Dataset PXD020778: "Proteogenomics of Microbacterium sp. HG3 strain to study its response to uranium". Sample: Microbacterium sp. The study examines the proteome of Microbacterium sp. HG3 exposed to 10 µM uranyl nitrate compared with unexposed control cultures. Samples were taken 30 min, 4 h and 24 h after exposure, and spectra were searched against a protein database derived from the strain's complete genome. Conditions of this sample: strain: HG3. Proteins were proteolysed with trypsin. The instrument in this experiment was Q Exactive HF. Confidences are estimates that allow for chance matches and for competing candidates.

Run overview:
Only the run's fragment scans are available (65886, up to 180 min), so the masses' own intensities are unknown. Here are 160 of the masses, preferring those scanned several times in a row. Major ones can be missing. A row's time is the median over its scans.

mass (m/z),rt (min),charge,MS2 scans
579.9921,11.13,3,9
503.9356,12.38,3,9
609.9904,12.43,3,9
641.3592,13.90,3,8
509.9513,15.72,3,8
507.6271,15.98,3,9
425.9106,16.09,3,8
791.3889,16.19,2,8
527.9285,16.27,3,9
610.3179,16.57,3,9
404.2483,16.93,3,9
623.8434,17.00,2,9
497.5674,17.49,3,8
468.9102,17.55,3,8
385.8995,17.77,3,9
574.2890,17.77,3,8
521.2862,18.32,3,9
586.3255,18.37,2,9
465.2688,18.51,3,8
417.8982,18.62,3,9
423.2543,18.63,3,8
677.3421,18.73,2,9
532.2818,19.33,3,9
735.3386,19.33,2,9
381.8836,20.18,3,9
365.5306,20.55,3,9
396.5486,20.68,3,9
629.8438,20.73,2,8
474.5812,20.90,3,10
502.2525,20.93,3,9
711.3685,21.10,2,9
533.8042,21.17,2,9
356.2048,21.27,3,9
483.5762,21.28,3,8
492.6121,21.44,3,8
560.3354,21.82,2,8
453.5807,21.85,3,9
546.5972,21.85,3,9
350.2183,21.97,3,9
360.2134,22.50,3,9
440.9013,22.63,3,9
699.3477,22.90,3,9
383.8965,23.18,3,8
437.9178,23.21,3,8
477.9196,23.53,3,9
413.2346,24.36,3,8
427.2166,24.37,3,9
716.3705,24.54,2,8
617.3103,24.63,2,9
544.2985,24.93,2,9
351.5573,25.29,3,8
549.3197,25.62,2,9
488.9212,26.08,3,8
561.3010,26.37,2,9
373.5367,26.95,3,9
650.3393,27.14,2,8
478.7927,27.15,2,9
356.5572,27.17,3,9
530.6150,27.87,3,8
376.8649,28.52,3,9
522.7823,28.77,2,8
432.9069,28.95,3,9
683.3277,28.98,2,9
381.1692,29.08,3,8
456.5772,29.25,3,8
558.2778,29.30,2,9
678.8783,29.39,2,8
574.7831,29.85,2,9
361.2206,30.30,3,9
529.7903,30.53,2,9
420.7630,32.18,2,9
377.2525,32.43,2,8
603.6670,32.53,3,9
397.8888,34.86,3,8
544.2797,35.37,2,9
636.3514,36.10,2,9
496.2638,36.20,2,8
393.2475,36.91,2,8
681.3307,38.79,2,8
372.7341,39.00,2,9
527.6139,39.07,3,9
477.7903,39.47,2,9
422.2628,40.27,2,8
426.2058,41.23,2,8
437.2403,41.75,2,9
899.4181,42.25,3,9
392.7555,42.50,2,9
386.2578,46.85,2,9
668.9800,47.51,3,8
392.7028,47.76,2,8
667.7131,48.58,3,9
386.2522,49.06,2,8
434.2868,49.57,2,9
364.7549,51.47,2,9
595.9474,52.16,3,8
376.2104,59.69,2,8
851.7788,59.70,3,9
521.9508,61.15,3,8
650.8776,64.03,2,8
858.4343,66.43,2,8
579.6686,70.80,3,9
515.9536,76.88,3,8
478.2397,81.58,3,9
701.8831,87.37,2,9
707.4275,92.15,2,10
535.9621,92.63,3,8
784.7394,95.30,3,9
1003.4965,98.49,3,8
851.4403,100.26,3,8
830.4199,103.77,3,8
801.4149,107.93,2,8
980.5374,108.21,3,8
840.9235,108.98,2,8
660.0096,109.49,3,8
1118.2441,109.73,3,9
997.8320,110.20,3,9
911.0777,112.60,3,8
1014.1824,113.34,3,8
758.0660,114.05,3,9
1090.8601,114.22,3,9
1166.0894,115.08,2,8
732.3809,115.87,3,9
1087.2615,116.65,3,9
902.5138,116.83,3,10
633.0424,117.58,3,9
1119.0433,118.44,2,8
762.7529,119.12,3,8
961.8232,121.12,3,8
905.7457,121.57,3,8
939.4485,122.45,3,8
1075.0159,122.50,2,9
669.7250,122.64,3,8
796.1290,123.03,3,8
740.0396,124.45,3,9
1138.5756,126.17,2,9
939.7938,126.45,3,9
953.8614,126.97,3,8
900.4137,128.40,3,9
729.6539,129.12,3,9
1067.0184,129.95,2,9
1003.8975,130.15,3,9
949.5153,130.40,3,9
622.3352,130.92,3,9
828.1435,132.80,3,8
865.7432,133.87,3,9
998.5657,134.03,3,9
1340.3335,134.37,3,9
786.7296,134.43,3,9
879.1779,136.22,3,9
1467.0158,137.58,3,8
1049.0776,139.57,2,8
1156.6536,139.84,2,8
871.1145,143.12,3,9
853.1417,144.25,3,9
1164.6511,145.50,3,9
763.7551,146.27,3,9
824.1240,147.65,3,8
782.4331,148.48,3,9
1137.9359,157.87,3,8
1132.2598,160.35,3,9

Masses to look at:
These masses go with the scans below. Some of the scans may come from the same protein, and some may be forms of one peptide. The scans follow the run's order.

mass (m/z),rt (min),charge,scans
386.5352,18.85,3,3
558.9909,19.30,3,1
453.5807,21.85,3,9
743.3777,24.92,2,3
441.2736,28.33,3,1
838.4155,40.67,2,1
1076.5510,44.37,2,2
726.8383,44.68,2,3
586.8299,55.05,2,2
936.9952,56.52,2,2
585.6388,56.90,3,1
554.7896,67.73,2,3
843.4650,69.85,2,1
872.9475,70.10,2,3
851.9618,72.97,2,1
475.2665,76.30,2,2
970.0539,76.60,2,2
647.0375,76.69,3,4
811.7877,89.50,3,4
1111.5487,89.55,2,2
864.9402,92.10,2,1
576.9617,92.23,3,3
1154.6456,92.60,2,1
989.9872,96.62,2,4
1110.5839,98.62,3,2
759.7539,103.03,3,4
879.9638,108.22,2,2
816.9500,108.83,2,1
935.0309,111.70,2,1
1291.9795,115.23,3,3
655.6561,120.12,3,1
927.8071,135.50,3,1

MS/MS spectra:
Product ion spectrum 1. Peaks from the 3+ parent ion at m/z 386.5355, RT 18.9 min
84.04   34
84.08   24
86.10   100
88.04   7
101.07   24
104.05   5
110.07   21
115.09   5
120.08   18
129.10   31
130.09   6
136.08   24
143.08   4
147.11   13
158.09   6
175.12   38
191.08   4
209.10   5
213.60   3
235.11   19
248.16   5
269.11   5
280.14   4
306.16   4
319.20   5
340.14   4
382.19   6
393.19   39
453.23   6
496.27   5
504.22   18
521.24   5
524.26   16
Ions assigned:
86.10  Imm-L/I
393.19  y3
175.12  y1
84.04  Imm-Q-NH3
101.07  Imm-Q
110.07  Imm-H
504.22  y4-NH3
524.26  b5
382.19  b3
158.09  y1-NH3
453.23  b4
209.10  internal HA
115.09  internal AA-CO
269.11  internal MH
521.24  y4
104.05  Imm-M
496.27  a5
306.16  y2
280.14  internal HAA
340.14  internal MHA
143.08  internal AA
What it could be:
1. LMHAALQSMR (high)
Source protein: SDR family oxidoreductase (F6W70_07000, A0AAD3X6B4, Microbacterium maritypicum)

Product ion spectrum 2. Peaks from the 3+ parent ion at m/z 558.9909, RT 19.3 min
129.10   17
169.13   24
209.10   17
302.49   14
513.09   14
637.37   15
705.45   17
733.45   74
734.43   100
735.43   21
Ions assigned:
734.43  y6
733.45  b7
209.10  internal HA
705.45  a7
637.37  y5
What it could be:
1. ARHAILAHAPVLYSR (low)
Source protein: FAD-dependent oxidoreductase (NMQ05_14310, A0ACD4B479, Microbacterium maritypicum), if the peptide is right

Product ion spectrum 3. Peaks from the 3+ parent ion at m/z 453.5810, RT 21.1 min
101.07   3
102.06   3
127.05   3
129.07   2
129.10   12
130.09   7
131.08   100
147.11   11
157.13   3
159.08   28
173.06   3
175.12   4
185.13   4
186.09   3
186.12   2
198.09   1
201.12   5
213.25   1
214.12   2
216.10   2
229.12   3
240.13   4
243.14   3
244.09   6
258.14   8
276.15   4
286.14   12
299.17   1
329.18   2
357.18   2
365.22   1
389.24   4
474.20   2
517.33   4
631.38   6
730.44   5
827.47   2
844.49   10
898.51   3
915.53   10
Ions assigned:
131.08  a2
159.08  b2
129.10  y1-H2O
286.14  internal GDL
147.11  y1
915.53  y8
844.49  y7
258.14  y2-H2O
130.09  y1-NH3
244.09  internal AGD
631.38  y5
201.12  internal DL-CO
730.44  y6
517.33  y4
185.13  internal LA
276.15  y2
389.24  y3
243.14  internal NK
157.13  internal LA-CO
229.12  internal DL
898.51  y8-NH3
102.06  Imm-E
186.09  internal AN
101.07  internal AG-CO
173.06  internal GD
827.47  y7-NH3
357.18  internal AGDL
186.12  internal NV-CO
216.10  b3
129.07  internal AG
214.12  internal NV
198.09  b3-H2O
299.17  internal LAN
What it could be:
1. SAGDLANVNKLEK (high)
Source protein: Superoxide dismutase (MLI01_15220, A0A4Y4B8U6, Microbacterium maritypicum)

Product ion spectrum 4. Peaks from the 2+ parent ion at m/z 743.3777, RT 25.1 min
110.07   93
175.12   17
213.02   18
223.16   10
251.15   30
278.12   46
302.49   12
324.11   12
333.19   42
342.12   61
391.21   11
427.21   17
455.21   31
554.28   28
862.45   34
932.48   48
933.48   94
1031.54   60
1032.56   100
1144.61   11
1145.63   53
Ions assigned:
110.07  Imm-H
342.12  b3
1031.54  y10
932.48  y9
278.12  b3-CH4SO
333.19  y3
455.21  b4
251.15  internal HL
554.28  b5
427.21  a4
175.12  y1
324.11  b3-H2O
391.21  b4-CH4SO
223.16  internal HL-CO
What it could be:
1. M[Oxidation]GHLVASNIVDASR (fairly high)
Source protein: FAD-dependent oxidoreductase (NMQ05_14310, A0ACD4B479, Microbacterium maritypicum)

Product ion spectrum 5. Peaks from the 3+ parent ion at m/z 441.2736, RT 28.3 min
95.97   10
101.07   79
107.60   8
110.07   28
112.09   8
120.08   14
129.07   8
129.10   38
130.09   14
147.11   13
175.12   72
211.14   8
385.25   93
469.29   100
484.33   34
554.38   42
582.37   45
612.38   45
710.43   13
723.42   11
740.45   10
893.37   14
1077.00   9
Ions assigned:
469.29  b5
385.25  y3
101.07  Imm-Q
175.12  y1
582.37  b6
612.38  y5
554.38  a6
484.33  y4
710.43  b7
723.42  y6-NH3
740.45  y6
211.14  internal PL
112.09  Imm-R-NH3
What it could be:
1. RVVGGLQQVPLR (high)
Source protein: FAD-dependent oxidoreductase (NMQ05_14310, A0ACD4B479, Microbacterium maritypicum)

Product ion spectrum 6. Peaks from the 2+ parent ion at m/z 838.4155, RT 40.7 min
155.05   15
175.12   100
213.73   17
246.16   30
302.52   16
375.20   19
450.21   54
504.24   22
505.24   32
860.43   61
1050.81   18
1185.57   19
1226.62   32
Ions assigned:
175.12  y1
860.43  y8
450.21  y4
1226.62  b12
1185.57  y11-NH3
What it could be:
1. MSIAAGERPLAEMGSR (low)
Source protein: Nicotinate phosphoribosyltransferase (MLI01_11820, A0A4Y4B7V3, Microbacterium maritypicum), if the peptide is right

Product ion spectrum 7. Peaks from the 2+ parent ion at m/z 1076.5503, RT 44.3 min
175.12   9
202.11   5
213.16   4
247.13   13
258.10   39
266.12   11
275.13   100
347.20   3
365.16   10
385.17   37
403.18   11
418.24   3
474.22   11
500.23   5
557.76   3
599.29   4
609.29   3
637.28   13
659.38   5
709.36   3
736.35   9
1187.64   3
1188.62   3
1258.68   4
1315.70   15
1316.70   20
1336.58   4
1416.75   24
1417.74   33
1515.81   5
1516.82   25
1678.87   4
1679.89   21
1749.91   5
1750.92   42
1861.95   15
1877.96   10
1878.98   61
Ions assigned:
275.13  b2
385.17  b3-H2O
1416.75  y14
1315.70  y13
637.28  b5
247.13  a2
474.22  b4
266.12  internal HQ
403.18  b3
1877.96  y18
736.35  b6
175.12  y1
1515.81  y15
659.38  y6
1749.91  y17
500.23  internal HQAY
1678.87  y16
1258.68  y12
1187.64  y11
347.20  y3
418.24  y4
609.29  a5
What it could be:
1. HHQAYVTGANTALEQLATAR (high)
Source protein: Superoxide dismutase (MLI01_15220, A0A4Y4B8U6, Microbacterium maritypicum)

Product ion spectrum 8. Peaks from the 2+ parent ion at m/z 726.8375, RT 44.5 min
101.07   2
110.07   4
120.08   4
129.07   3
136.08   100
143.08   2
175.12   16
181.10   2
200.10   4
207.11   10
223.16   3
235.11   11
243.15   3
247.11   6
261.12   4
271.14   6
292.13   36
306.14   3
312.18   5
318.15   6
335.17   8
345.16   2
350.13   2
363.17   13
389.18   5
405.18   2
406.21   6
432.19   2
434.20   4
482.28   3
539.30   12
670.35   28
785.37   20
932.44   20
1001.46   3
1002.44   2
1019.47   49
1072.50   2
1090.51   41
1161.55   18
Ions assigned:
136.08  Imm-Y
1019.47  y9
1090.51  y10
292.13  b3
670.35  y6
932.44  y8
785.37  y7
1161.55  y11
175.12  y1
363.17  b4
539.30  y5
235.11  internal AY
207.11  internal AY-CO
335.17  a4
406.21  a5
312.18  y2
434.20  b5
120.08  Imm-F
110.07  Imm-H
306.14  internal AYA
482.28  y4
1001.46  y9-H2O
129.07  b2
1072.50  y10-H2O
350.13  internal SFD
143.08  internal AA
1002.44  y9-NH3
101.07  a2
345.16  b4-H2O
What it could be:
1. GAYAASFDMGGLHR (high)
Source protein: FAD-dependent oxidoreductase (NMQ05_14310, A0ACD4B479, Microbacterium maritypicum)

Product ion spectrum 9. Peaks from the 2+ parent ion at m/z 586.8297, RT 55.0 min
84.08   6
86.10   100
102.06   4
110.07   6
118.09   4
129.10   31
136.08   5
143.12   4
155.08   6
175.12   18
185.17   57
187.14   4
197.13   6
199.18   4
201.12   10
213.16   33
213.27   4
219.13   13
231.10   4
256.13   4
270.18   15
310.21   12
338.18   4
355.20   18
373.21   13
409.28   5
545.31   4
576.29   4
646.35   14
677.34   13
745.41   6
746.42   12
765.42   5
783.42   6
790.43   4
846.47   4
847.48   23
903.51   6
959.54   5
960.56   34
Ions assigned:
86.10  Imm-L/I
129.10  a2
175.12  y1
270.18  b3
373.21  y5++
745.41  y5
102.06  Imm-E
What it could be:
1. VGLGTWVRER (low)
Source protein: Thiol reductant ABC exporter subunit CydC (MLI01_29460, A0A4Y4B8A7, Microbacterium maritypicum), if the peptide is right

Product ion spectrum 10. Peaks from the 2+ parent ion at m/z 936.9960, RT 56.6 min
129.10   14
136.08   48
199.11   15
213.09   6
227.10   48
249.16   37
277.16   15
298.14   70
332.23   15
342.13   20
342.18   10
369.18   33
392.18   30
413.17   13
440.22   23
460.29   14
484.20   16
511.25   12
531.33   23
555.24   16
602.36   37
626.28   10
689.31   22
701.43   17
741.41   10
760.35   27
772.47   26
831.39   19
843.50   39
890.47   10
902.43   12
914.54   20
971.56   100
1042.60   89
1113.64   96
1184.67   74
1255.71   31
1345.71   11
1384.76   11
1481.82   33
Ions assigned:
971.56  y11
1113.64  y13
1042.60  y12
1184.67  y14
298.14  internal PEA
136.08  Imm-Y
227.10  internal PE
843.50  y9
602.36  y6
249.16  a2
369.18  internal PEAA
1481.82  y17
1255.71  y15
392.18  b3
760.35  b7
772.47  y8
531.33  y5
440.22  internal PEAAA
689.31  b6
914.54  y10
342.13  internal DPE
831.39  b8
701.43  y7
332.23  y3
277.16  b2
199.11  internal PE-CO
460.29  y4
129.10  y1-H2O
413.17  internal DPEA
511.25  internal PEAAAA
902.43  b9
1384.76  y16
741.41  y17++
213.09  internal DP
What it could be:
1. YLDPEAAAAGAAAVAAQGKK (high)
Source protein: Phosphoglyceromutase (NMQ05_13720, A0ACD4B3T7, Microbacterium maritypicum)

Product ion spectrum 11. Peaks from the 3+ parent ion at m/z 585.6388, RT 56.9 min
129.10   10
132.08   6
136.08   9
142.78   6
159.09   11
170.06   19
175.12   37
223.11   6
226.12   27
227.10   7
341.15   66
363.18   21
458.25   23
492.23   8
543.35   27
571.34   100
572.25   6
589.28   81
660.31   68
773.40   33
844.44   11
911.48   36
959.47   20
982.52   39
Ions assigned:
571.34  b5
589.28  y5
660.31  y6
341.15  internal PQD
982.52  b9
175.12  y1
911.48  b8
773.40  y7
543.35  a5
226.12  internal PQ
458.25  b4
363.18  y3
959.47  y9
844.44  y8
492.23  y4
227.10  internal PE
572.25  y5-NH3
What it could be:
1. RMGLLPQDAIAPEGMR (high)
Source protein: ABC transporter ATP-binding protein (PWF71_01600, A0AAJ6AQL0, Microbacterium maritypicum)

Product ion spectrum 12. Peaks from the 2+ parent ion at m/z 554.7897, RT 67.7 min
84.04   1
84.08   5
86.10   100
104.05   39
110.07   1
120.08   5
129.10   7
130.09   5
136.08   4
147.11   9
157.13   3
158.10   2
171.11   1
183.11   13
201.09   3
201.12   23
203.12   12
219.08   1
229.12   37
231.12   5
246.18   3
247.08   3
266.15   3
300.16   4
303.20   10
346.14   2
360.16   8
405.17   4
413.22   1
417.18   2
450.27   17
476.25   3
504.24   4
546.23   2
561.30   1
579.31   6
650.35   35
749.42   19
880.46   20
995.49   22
Ions assigned:
86.10  Imm-L/I
104.05  Imm-M
229.12  b2
650.35  y6
201.12  a2
995.49  y9
880.46  y8
749.42  y7
450.27  y4
203.12  internal MV-CO
303.20  y3
147.11  y1
360.16  b3
129.10  y1-H2O
579.31  y5
84.08  Imm-K-NH3
231.12  internal MV
120.08  Imm-F
130.09  y1-NH3
300.16  internal VAE
201.09  internal AE
247.08  internal DM
246.18  y2
346.14  internal DMV
417.18  internal DMVA
84.04  Imm-E-H2O
219.08  internal DM-CO
561.30  y5-H2O
171.11  internal VA
What it could be:
1. IDMVAEFGVK (high)
Source protein: Histidinol-phosphatase (PWF71_09480, A0AAJ5SGY7, Microbacterium maritypicum)

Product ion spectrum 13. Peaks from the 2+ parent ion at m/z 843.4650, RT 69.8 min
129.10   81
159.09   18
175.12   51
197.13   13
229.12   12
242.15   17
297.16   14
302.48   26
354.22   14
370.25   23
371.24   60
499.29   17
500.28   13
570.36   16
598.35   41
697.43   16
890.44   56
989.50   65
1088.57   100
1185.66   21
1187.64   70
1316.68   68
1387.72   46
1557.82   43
Ions assigned:
1088.57  y9
1187.64  y10
1316.68  y11
989.50  y8
371.24  y3
890.44  y7
175.12  y1
1387.72  y12
1557.82  y14
598.35  b6
370.25  b4
499.29  b5
242.15  internal GLA
570.36  a6
697.43  b7
354.22  y3-NH3
500.28  y4
197.13  internal PV
229.12  internal EV
What it could be:
1. KGLAEVVVNEFEPVR (high)
Source protein: Tryptophan--tRNA ligase (trpS, A0AAJ5VDB3, Microbacterium maritypicum)

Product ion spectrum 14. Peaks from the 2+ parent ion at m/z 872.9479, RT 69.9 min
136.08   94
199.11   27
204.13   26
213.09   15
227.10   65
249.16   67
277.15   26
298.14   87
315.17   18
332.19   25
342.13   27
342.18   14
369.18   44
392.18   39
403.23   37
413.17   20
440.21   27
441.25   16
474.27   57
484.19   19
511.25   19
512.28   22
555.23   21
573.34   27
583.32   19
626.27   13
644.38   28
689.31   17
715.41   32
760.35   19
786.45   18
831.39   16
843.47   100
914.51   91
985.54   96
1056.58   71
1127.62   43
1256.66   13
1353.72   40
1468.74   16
Against scan 10, this peptide measures about 128.10 Da lighter. The peaks in common include that scan's b2, b3, b6, b7 and b8. Moved by the same mass: that scan's y3 to 204.13 (y2 here), y4 to 332.19 (y3 here), y5 to 403.23 (y4 here), y6 to 474.27 (y5 here), y7 to 573.34 (y6 here).
Ions assigned:
843.47  y10
985.54  y12
136.08  Imm-Y
914.51  y11
298.14  internal PEA
1056.58  y13
249.16  a2
227.10  internal PE
474.27  y5
369.18  internal PEAA
1127.62  y14
1353.72  y16
392.18  b3
403.23  y4
715.41  y8
644.38  y7
199.11  internal PE-CO
440.21  internal PEAAA
573.34  y6
342.13  internal DPE
204.13  y2
277.15  b2
332.19  y3
413.17  internal DPEA
511.25  internal PEAAAA
760.35  b7
315.17  y3-NH3
786.45  y9
689.31  b6
831.39  b8
1468.74  y17
213.09  internal DP
1256.66  y15
What it could be:
1. YLDPEAAAAGAAAVAAQGK (high)
Source protein: Phosphoglyceromutase (NMQ05_13720, A0ACD4B3T7, Microbacterium maritypicum)

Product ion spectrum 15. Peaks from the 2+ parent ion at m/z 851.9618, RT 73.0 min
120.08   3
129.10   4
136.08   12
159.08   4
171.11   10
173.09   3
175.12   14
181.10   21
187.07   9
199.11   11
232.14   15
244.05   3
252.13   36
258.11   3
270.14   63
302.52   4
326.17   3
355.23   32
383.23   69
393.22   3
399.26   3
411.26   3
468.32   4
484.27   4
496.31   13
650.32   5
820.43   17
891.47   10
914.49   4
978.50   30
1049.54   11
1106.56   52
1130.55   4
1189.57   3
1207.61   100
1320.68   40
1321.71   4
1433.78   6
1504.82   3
Ions assigned:
1207.61  y13
383.23  b4
270.14  b3
1106.56  y12
1320.68  y14
252.13  b3-H2O
355.23  a4
978.50  y10
181.10  b2-H2O
820.43  y8
175.12  y1
496.31  b5
199.11  b2
1049.54  y11
891.47  y9
171.11  a2
1433.78  y15
650.32  y6
468.32  a5
159.08  internal TG
1504.82  y16
393.22  y3
258.11  internal GAE
173.09  internal TA
399.26  internal TALI
120.08  Imm-F
What it could be:
1. PTALITGASAGLGAEFAR (high)
Source protein: SDR family oxidoreductase (F6W70_07000, A0AAD3X6B4, Microbacterium maritypicum)

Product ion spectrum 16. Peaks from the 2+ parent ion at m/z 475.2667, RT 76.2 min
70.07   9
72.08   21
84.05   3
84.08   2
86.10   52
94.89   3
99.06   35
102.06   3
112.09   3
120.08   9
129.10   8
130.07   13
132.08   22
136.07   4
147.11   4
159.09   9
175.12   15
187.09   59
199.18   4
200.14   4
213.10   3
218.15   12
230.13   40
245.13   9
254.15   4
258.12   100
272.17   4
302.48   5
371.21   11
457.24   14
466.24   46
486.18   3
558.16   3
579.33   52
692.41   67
Ions assigned:
258.12  b2
692.41  y6
86.10  Imm-L/I
579.33  y5
466.24  y4
230.13  a2
175.12  y1
371.21  b3
245.13  y2-NH3
120.08  Imm-F
159.09  Imm-W
112.09  Imm-R-NH3
What it could be:
1. AWLIGFSR (high)
Source protein: SDR family oxidoreductase (F6W70_07000, A0AAD3X6B4, Microbacterium maritypicum)

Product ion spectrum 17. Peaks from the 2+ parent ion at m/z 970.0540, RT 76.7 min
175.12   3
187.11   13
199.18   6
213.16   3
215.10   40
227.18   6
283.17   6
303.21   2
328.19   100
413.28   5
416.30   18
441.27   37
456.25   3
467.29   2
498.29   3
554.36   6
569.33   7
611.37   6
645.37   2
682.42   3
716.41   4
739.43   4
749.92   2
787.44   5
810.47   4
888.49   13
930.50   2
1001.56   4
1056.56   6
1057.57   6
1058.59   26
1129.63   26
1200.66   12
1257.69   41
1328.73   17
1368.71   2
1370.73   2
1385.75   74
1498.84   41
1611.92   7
Ions assigned:
328.19  b3
1385.75  y15
1257.69  y13
1498.84  y16
215.10  b2
441.27  b4
1058.59  y10
1129.63  y11
416.30  y3
1328.73  y14
888.49  y8
187.11  a2
1200.66  y12
1611.92  y17
554.36  b5
227.18  internal LI
199.18  internal LI-CO
611.37  b6
787.44  y7
413.28  a4
1001.56  y9
716.41  y6
739.43  b8
810.47  b9
213.16  internal VL
682.42  b7
1368.71  y15-NH3
303.21  y2
645.37  y5
749.92  y16++
What it could be:
1. DVLIIGAGAAGLTAANDLRK (high)
Source protein: FAD-dependent oxidoreductase (NMQ05_14310, A0ACD4B479, Microbacterium maritypicum)

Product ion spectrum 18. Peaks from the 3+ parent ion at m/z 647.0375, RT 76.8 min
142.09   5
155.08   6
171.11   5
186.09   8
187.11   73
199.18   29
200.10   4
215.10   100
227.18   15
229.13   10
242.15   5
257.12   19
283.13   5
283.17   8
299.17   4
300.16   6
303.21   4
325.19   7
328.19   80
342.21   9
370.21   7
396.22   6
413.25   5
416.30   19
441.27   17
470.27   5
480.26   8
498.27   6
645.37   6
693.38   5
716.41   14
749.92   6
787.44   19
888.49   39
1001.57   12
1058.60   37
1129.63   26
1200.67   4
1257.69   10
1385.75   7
Same neutral mass as scan 17, at another charge and at about the same time. Shared peaks include that scan's y8, y9, y10, y11, y12, y13, y15 and y16++.
Ions assigned:
215.10  b2
328.19  b3
187.11  a2
888.49  y8
1058.60  y10
199.18  internal LI-CO
1129.63  y11
257.12  internal AAN
787.44  y7
416.30  y3
441.27  b4
227.18  internal LI
716.41  y6
1001.57  y9
1257.69  y13
186.09  internal AN
1385.75  y15
749.92  y16++
645.37  y5
693.38  y15++
171.11  internal IG
242.15  internal IGA
200.10  internal AGA
1200.67  y12
303.21  y2
299.17  internal IGAG
What it could be:
1. DVLIIGAGAAGLTAANDLRK (high)
Source protein: FAD-dependent oxidoreductase (NMQ05_14310, A0ACD4B479, Microbacterium maritypicum)

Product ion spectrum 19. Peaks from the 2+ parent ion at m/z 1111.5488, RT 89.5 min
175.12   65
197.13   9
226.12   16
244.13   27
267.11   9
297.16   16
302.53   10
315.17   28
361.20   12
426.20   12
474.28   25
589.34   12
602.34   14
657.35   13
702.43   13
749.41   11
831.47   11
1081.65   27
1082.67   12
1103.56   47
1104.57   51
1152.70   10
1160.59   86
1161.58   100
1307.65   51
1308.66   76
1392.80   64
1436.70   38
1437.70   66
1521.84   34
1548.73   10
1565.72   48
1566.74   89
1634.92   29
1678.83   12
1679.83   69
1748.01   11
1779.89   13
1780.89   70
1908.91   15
Ions assigned:
1161.58  y9 M+1
1160.59  y9
1308.66  y10 M+1
1437.70  y11 M+1
175.12  y1
1104.57  y8 M+1
1307.65  y10
1565.72  y12
1103.56  y8
1436.70  y11
315.17  b3
244.13  b2
474.28  y3
297.16  b3-H2O
226.12  b2-H2O
602.34  y4
1779.89  y14
657.35  b6
1678.83  y13
361.20  y2
426.20  b4-NH3
749.41  y5
1548.73  y12-NH3
What it could be:
1. DKAQTLEEFGPEQFQLWR (high)
Source protein: Phosphoglyceromutase (NMQ05_13720, A0ACD4B3T7, Microbacterium maritypicum)
Likely interfering peptide: HGPIALIEPGQPVFVLVPSPR [z=2] - b6 589.34, b7 702.43, b8 831.47, y13 1392.80, y14 1521.84, y15 1634.92, y16 1748.01

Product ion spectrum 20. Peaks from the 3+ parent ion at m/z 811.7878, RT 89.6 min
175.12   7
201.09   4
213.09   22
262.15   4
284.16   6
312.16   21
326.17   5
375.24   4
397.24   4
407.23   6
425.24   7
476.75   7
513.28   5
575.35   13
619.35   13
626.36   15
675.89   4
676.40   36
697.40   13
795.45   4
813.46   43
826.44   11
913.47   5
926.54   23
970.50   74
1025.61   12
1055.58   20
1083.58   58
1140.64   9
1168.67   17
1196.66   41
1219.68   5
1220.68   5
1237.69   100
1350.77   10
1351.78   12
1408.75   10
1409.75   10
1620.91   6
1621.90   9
Ions assigned:
1237.69  y11
970.50  b10
1083.58  b11
813.46  y7
1196.66  b12
676.40  y6
926.54  y8
213.09  internal PD
312.16  internal PDV
1055.58  a11
1168.67  a12
626.36  b6
697.40  b7
619.35  y11++
575.35  y5
1025.61  y9
1351.78  y12 M+1
826.44  b8
1350.77  y12
1409.75  b14 M+1
1408.75  b14
1621.90  b16 M+1
1140.64  y10
476.75  b10-H2O++
175.12  y1
425.24  internal LPDV
407.23  y7++
1620.91  b16
1220.68  y11-H2O M+1
513.28  b5
1219.68  y11-H2O
326.17  internal LPD
913.47  b9
201.09  internal AE
375.24  y3
795.45  y7-H2O
675.89  y12++
262.15  y2
What it could be:
1. RGGELLAESGILPDVLHTSLLSR (low)
2. RGGELLAESGLLPDVLHTSLLSR (low)
These differ only by I and L, which have the same mass.
Source protein: Phosphoglyceromutase (NMQ05_13720, A0ACD4B3T7, Microbacterium maritypicum)

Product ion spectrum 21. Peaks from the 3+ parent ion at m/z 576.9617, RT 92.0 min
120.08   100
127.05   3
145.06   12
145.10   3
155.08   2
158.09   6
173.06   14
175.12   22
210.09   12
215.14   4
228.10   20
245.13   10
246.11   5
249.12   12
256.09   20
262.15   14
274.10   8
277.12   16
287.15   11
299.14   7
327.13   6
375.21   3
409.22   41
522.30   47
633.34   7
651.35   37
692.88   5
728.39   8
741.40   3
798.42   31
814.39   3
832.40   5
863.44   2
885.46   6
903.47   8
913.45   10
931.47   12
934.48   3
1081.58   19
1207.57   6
Ions assigned:
120.08  Imm-F
522.30  y4
409.22  y3
651.35  y5
798.42  y6
175.12  y1
256.09  b3-H2O
1081.58  y9
277.12  internal FE
262.15  y2
173.06  b2
145.06  a2
249.12  internal FE-CO
931.47  b9
245.13  y2-NH3
913.45  b9-H2O
728.39  y12++
903.47  a9
274.10  b3
633.34  y5-H2O
327.13  b4-H2O
158.09  y1-NH3
1207.57  b11
246.11  a3
832.40  b8
692.88  y11++
814.39  b8-H2O
375.21  internal AFR
What it could be:
1. DGTAFRPSVFELFSR (high)
Source protein: Nicotinate phosphoribosyltransferase (MLI01_11820, A0A4Y4B7V3, Microbacterium maritypicum)

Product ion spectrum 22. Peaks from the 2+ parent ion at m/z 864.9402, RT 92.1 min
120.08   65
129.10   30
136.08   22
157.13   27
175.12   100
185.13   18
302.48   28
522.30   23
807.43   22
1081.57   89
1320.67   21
Same neutral mass as scan 21, at another charge and at about the same time. The peaks in common include that scan's y1, y4 and y9.
Ions assigned:
175.12  y1
1081.57  y9
120.08  Imm-F
522.30  y4
807.43  y14++
1320.67  b12
What it could be:
1. DGTAFRPSVFELFSR (fairly high)
Source protein: Nicotinate phosphoribosyltransferase (MLI01_11820, A0A4Y4B7V3, Microbacterium maritypicum)

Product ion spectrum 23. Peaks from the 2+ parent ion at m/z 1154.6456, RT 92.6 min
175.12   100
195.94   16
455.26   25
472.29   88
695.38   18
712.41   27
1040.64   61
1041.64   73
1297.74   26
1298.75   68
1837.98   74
Ions assigned:
175.12  y1
472.29  y4
1041.64  y8 M+1
1040.64  y8
712.41  b7
1297.74  y11
455.26  y4-NH3
695.38  b7-NH3
What it could be:
1. AIQTANIALDAADRLWIPVTR (fairly high)
Source protein: Phosphoglyceromutase (NMQ05_13720, A0ACD4B3T7, Microbacterium maritypicum)

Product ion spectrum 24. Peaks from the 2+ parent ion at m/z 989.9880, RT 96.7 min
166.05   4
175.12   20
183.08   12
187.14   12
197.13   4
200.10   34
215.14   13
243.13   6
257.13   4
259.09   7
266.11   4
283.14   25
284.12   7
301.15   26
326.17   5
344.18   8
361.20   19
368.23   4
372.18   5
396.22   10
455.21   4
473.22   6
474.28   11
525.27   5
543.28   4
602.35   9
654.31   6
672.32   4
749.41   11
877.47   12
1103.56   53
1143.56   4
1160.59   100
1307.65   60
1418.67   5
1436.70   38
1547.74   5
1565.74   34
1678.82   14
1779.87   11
Relative to scan 19, the neutral mass is about 243.12 Da lighter. Recurring here: that scan's y5, y8, y9, y10, y11, y12, y13 and y14.
Ions assigned:
1160.59  y9
1307.65  y10
1103.56  y8
1436.70  y11
200.10  b2
1565.74  y12
301.15  b3
283.14  b3-H2O
175.12  y1
361.20  y2
1678.82  y13
215.14  internal TL
183.08  b2-NH3
877.47  y6
187.14  internal TL-CO
474.28  y3
1779.87  y14
749.41  y5
396.22  b4-H2O
344.18  internal TLE
259.09  internal EE
284.12  b3-NH3
473.22  internal TLEE
654.31  b6-H2O
243.13  internal LE
525.27  b5-H2O
372.18  internal LEE
1547.74  y12-H2O
326.17  internal TLE-H2O
1143.56  y9-NH3
543.28  b5
672.32  b6
197.13  internal TL-H2O
What it could be:
1. AQTLEEFGPEQFQLWR (high)
Source protein: Phosphoglyceromutase (NMQ05_13720, A0ACD4B3T7, Microbacterium maritypicum)

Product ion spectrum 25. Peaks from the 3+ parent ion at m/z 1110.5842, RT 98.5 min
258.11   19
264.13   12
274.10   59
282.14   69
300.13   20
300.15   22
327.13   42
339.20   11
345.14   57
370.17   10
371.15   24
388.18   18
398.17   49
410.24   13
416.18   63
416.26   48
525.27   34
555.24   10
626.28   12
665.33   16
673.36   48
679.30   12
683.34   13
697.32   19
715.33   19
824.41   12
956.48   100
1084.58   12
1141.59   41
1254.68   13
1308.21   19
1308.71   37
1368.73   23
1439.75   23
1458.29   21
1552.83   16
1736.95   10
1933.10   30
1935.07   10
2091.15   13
Ions assigned:
956.48  y10
416.18  b5
274.10  b3
345.14  b4
398.17  b5-H2O
416.26  y4
673.36  y7
327.13  b4-H2O
1141.59  y12
1308.71  y28++ M+1
525.27  internal PTTPGA
1933.10  y20
1439.75  y15
1368.73  y14
697.32  b8-H2O
258.11  internal ADA
715.33  b8
1308.21  y28++
388.18  a5
1552.83  y16
1254.68  y13
410.24  internal PGALA
2091.15  y22
1084.58  y11
339.20  internal PGAL
1736.95  y18
What it could be:
1. SADAAPTTPGALADGTPVALLANLGKPADAADAVAR (fairly high)

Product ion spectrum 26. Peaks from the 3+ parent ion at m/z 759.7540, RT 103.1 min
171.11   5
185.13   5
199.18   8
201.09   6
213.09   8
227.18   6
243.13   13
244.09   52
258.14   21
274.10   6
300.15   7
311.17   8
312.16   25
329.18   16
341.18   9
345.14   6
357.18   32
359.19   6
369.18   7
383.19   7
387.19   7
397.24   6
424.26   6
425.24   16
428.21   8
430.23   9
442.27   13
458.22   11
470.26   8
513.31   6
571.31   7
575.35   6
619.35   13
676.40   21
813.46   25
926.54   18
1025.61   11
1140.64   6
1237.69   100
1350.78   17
Ions assigned:
1237.69  y11
244.09  b3
357.18  b4
813.46  y7
312.16  internal PDV
258.14  internal SGI
676.40  y6
926.54  y8
1350.78  y12
329.18  a4
425.24  internal LPDV
243.13  internal EL
442.27  a5
619.35  y11++
1025.61  y9
199.18  internal LL-CO
213.09  internal PD
470.26  b5
387.19  internal ESGI
300.15  internal GEL
575.35  y5
227.18  internal LL
201.09  internal AE
345.14  internal AESG
1140.64  y10
274.10  internal ESG
513.31  y9++
185.13  internal LA
171.11  internal GI
What it could be:
1. GGELLAESGILPDVLHTSLLSR (low)
2. GGELLAESGLLPDVLHTSLLSR (low)
These differ only by I and L, which have the same mass.
Source protein: Phosphoglyceromutase (NMQ05_13720, A0ACD4B3T7, Microbacterium maritypicum)

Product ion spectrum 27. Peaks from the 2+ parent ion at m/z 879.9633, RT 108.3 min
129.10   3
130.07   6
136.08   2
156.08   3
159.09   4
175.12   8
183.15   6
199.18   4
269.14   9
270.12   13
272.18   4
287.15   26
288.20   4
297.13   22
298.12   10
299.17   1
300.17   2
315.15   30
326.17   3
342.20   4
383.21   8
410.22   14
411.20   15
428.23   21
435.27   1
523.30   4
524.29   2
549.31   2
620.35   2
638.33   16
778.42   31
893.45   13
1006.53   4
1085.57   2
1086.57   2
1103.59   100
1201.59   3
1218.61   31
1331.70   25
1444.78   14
Ions assigned:
1103.59  y10
778.42  y7
1218.61  y11
315.15  b2
287.15  a2
1331.70  y12
297.13  b2-H2O
428.23  b3
638.33  b5-H2O
411.20  b3-NH3
1444.78  y13
410.22  b3-H2O
893.45  y8
298.12  b2-NH3
175.12  y1
1006.53  y9
342.20  internal IID
159.09  Imm-W
288.20  y2
523.30  b4-H2O
272.18  internal WI-CO
326.17  internal IDP
1201.59  y11-NH3
1086.57  y10-NH3
524.29  b4-NH3
1085.57  y10-H2O
549.31  y4
300.17  internal WI
620.35  y5
435.27  y3
What it could be:
1. QWIIDPIDGTANFLR (high)
Source protein: Histidinol-phosphatase (PWF71_09480, A0AAJ5SGY7, Microbacterium maritypicum)

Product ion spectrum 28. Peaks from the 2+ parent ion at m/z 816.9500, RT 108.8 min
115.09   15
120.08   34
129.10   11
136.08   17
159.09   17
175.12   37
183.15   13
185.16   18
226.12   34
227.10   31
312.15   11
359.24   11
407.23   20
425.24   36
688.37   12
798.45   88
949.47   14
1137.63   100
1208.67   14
Ions assigned:
1137.63  y11
798.45  y8
175.12  y1
425.24  b4
227.10  internal PE
407.23  b4-H2O
1208.67  y12
359.24  y3
312.15  b3
What it could be:
1. [Gln->pyro-Glu]-QVTIAPELPGGLDAIR (fairly high)

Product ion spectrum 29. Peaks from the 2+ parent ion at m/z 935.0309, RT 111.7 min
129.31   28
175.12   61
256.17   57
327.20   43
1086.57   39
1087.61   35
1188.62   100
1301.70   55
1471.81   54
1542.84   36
Ions assigned:
175.12  y1
256.17  b3
327.20  b4
1086.57  y10
What it could be:
1. AALAAGLITDVVLDEGLAR at M+1 (low)
Source protein: Sugar-binding transcriptional regulator (NMQ05_09695, A0ACD4B1F1, Microbacterium maritypicum), if the peptide is right

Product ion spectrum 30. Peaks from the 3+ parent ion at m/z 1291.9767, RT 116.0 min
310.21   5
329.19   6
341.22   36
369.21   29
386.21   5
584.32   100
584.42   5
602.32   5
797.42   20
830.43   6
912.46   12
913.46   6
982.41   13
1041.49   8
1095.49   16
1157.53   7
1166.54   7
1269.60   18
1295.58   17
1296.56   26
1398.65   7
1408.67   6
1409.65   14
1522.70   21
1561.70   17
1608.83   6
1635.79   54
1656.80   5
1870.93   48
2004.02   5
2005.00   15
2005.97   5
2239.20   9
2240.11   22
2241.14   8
Ions assigned:
584.32  y6
1635.79  b15
1870.93  y17
341.22  internal LNI
369.21  internal IPTG
1522.70  b14
797.42  y8
1269.60  y12
1295.58  b12
1561.70  y14
1095.49  b10
982.41  b9
912.46  y9
1041.49  y10
1166.54  b11
1398.65  y13
1408.67  b13
329.19  y3
310.21  internal PLV
2004.02  b19
386.21  y4
602.32  internal PLVYE
What it could be:
1. HLEGISDDDIAELNIPTGIPLVYELDEN[Deamidated]NVPTGPGR (fairly high)
Source protein: Phosphoglyceromutase (NMQ05_13720, A0ACD4B3T7, Microbacterium maritypicum)

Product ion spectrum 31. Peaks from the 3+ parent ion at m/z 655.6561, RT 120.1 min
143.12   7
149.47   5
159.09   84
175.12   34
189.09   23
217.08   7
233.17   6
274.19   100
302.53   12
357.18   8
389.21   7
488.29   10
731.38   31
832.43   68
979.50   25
Ions assigned:
274.19  y2
159.09  Imm-W
832.43  y7
175.12  y1
731.38  y6
979.50  y8
189.09  a2
488.29  y4
357.18  internal NEL
389.21  y3
217.08  b2
What it could be:
1. SEWNELNLFTGWVDVR (high)
Source protein: Phosphoglyceromutase (NMQ05_13720, A0ACD4B3T7, Microbacterium maritypicum)

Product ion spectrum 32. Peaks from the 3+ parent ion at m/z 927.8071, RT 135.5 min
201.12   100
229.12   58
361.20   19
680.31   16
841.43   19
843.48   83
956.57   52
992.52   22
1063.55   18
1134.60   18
Ions assigned:
201.12  internal SL
843.48  y7
956.57  y8
361.20  y2
680.31  b6
What it could be:
1. LYSGMQPSADSLQIGNYIGALLQWR (low)
Source protein: Tryptophan--tRNA ligase (trpS, A0AAJ5VDB3, Microbacterium maritypicum), if the peptide is right

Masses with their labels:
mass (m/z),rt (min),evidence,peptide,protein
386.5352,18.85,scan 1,LMHAALQSMR,SDR family oxidoreductase (A0AAD3X6B4)
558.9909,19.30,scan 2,ARHAILAHAPVLYSR (uncertain),"FAD-dependent oxidoreductase (A0ACD4B479), if the peptide is right"
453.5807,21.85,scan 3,SAGDLANVNKLEK,Superoxide dismutase (A0A4Y4B8U6)
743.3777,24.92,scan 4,M[Oxidation]GHLVASNIVDASR,FAD-dependent oxidoreductase (A0ACD4B479)
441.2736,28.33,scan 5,RVVGGLQQVPLR,FAD-dependent oxidoreductase (A0ACD4B479)
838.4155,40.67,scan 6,MSIAAGERPLAEMGSR (uncertain),"Nicotinate phosphoribosyltransferase (A0A4Y4B7V3), if the peptide is right"
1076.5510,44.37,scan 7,HHQAYVTGANTALEQLATAR,Superoxide dismutase (A0A4Y4B8U6)
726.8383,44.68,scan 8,GAYAASFDMGGLHR,FAD-dependent oxidoreductase (A0ACD4B479)
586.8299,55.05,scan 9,VGLGTWVRER (only a guess),"Thiol reductant ABC exporter subunit CydC (A0A4Y4B8A7), if the peptide is right"
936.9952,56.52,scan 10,YLDPEAAAAGAAAVAAQGKK,Phosphoglyceromutase (A0ACD4B3T7)
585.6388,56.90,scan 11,RMGLLPQDAIAPEGMR,ABC transporter ATP-binding protein (A0AAJ6AQL0)
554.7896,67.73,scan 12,IDMVAEFGVK,Histidinol-phosphatase (A0AAJ5SGY7)
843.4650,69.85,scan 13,KGLAEVVVNEFEPVR,trpS
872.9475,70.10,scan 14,YLDPEAAAAGAAAVAAQGK,Phosphoglyceromutase (A0ACD4B3T7)
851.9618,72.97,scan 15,PTALITGASAGLGAEFAR,SDR family oxidoreductase (A0AAD3X6B4)
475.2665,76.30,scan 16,AWLIGFSR,SDR family oxidoreductase (A0AAD3X6B4)
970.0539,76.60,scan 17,DVLIIGAGAAGLTAANDLRK,FAD-dependent oxidoreductase (A0ACD4B479)
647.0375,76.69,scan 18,DVLIIGAGAAGLTAANDLRK,FAD-dependent oxidoreductase (A0ACD4B479)
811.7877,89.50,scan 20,RGGELLAESGILPDVLHTSLLSR (I or L uncertain),Phosphoglyceromutase (A0ACD4B3T7)
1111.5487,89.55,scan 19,DKAQTLEEFGPEQFQLWR,Phosphoglyceromutase (A0ACD4B3T7)
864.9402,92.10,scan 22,DGTAFRPSVFELFSR,Nicotinate phosphoribosyltransferase (A0A4Y4B7V3)
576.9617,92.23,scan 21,DGTAFRPSVFELFSR,Nicotinate phosphoribosyltransferase (A0A4Y4B7V3)
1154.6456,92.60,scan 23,AIQTANIALDAADRLWIPVTR,Phosphoglyceromutase (A0ACD4B3T7)
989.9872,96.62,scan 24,AQTLEEFGPEQFQLWR,Phosphoglyceromutase (A0ACD4B3T7)
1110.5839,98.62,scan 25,SADAAPTTPGALADGTPVALLANLGKPADAADAVAR,-
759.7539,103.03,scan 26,GGELLAESGILPDVLHTSLLSR (I or L uncertain),Phosphoglyceromutase (A0ACD4B3T7)
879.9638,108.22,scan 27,QWIIDPIDGTANFLR,Histidinol-phosphatase (A0AAJ5SGY7)
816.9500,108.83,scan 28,[Gln->pyro-Glu]-QVTIAPELPGGLDAIR,-
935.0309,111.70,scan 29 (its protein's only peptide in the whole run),AALAAGLITDVVLDEGLAR at M+1 (uncertain),"Sugar-binding transcriptional regulator (A0ACD4B1F1), if the peptide is right (rests on one peptide)"
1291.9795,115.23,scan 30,HLEGISDDDIAELNIPTGIPLVYELDEN[Deamidated]NVPTGPGR,Phosphoglyceromutase (A0ACD4B3T7)
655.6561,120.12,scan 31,SEWNELNLFTGWVDVR,Phosphoglyceromutase (A0ACD4B3T7)
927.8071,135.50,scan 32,LYSGMQPSADSLQIGNYIGALLQWR (uncertain),"trpS, if the peptide is right"

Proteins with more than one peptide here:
- Scans 1, 15 and 16: 3 peptides of SDR family oxidoreductase (F6W70_07000, A0AAD3X6B4, Microbacterium maritypicum). These scans cover residues 2-19, 117-126 and 152-159 of its 253 residues.
- Scans 3 and 7: 2 peptides of Superoxide dismutase (MLI01_15220, A0A4Y4B8U6, Microbacterium maritypicum). These scans cover residues 33-65 of its 209 residues.
- Scans 4, 5, 8, 17 and 18: 4 peptides of FAD-dependent oxidoreductase (NMQ05_14310, A0ACD4B479, Microbacterium maritypicum). These scans cover residues 7-26, 209-220, 392-405 and 438-451 of its 460 residues. Scan 2 may belong here too.
- Scans 10, 14, 19, 20, 23, 24, 26, 30 and 31: 9 peptides of Phosphoglyceromutase (NMQ05_13720, A0ACD4B3T7, Microbacterium maritypicum). These scans cover residues 15-30, 41-84, 100-117 and 194-249 of its 249 residues.
- Scans 12 and 27: 2 peptides of Histidinol-phosphatase (PWF71_09480, A0AAJ5SGY7, Microbacterium maritypicum). These scans cover residues 86-100 and 207-216 of its 265 residues.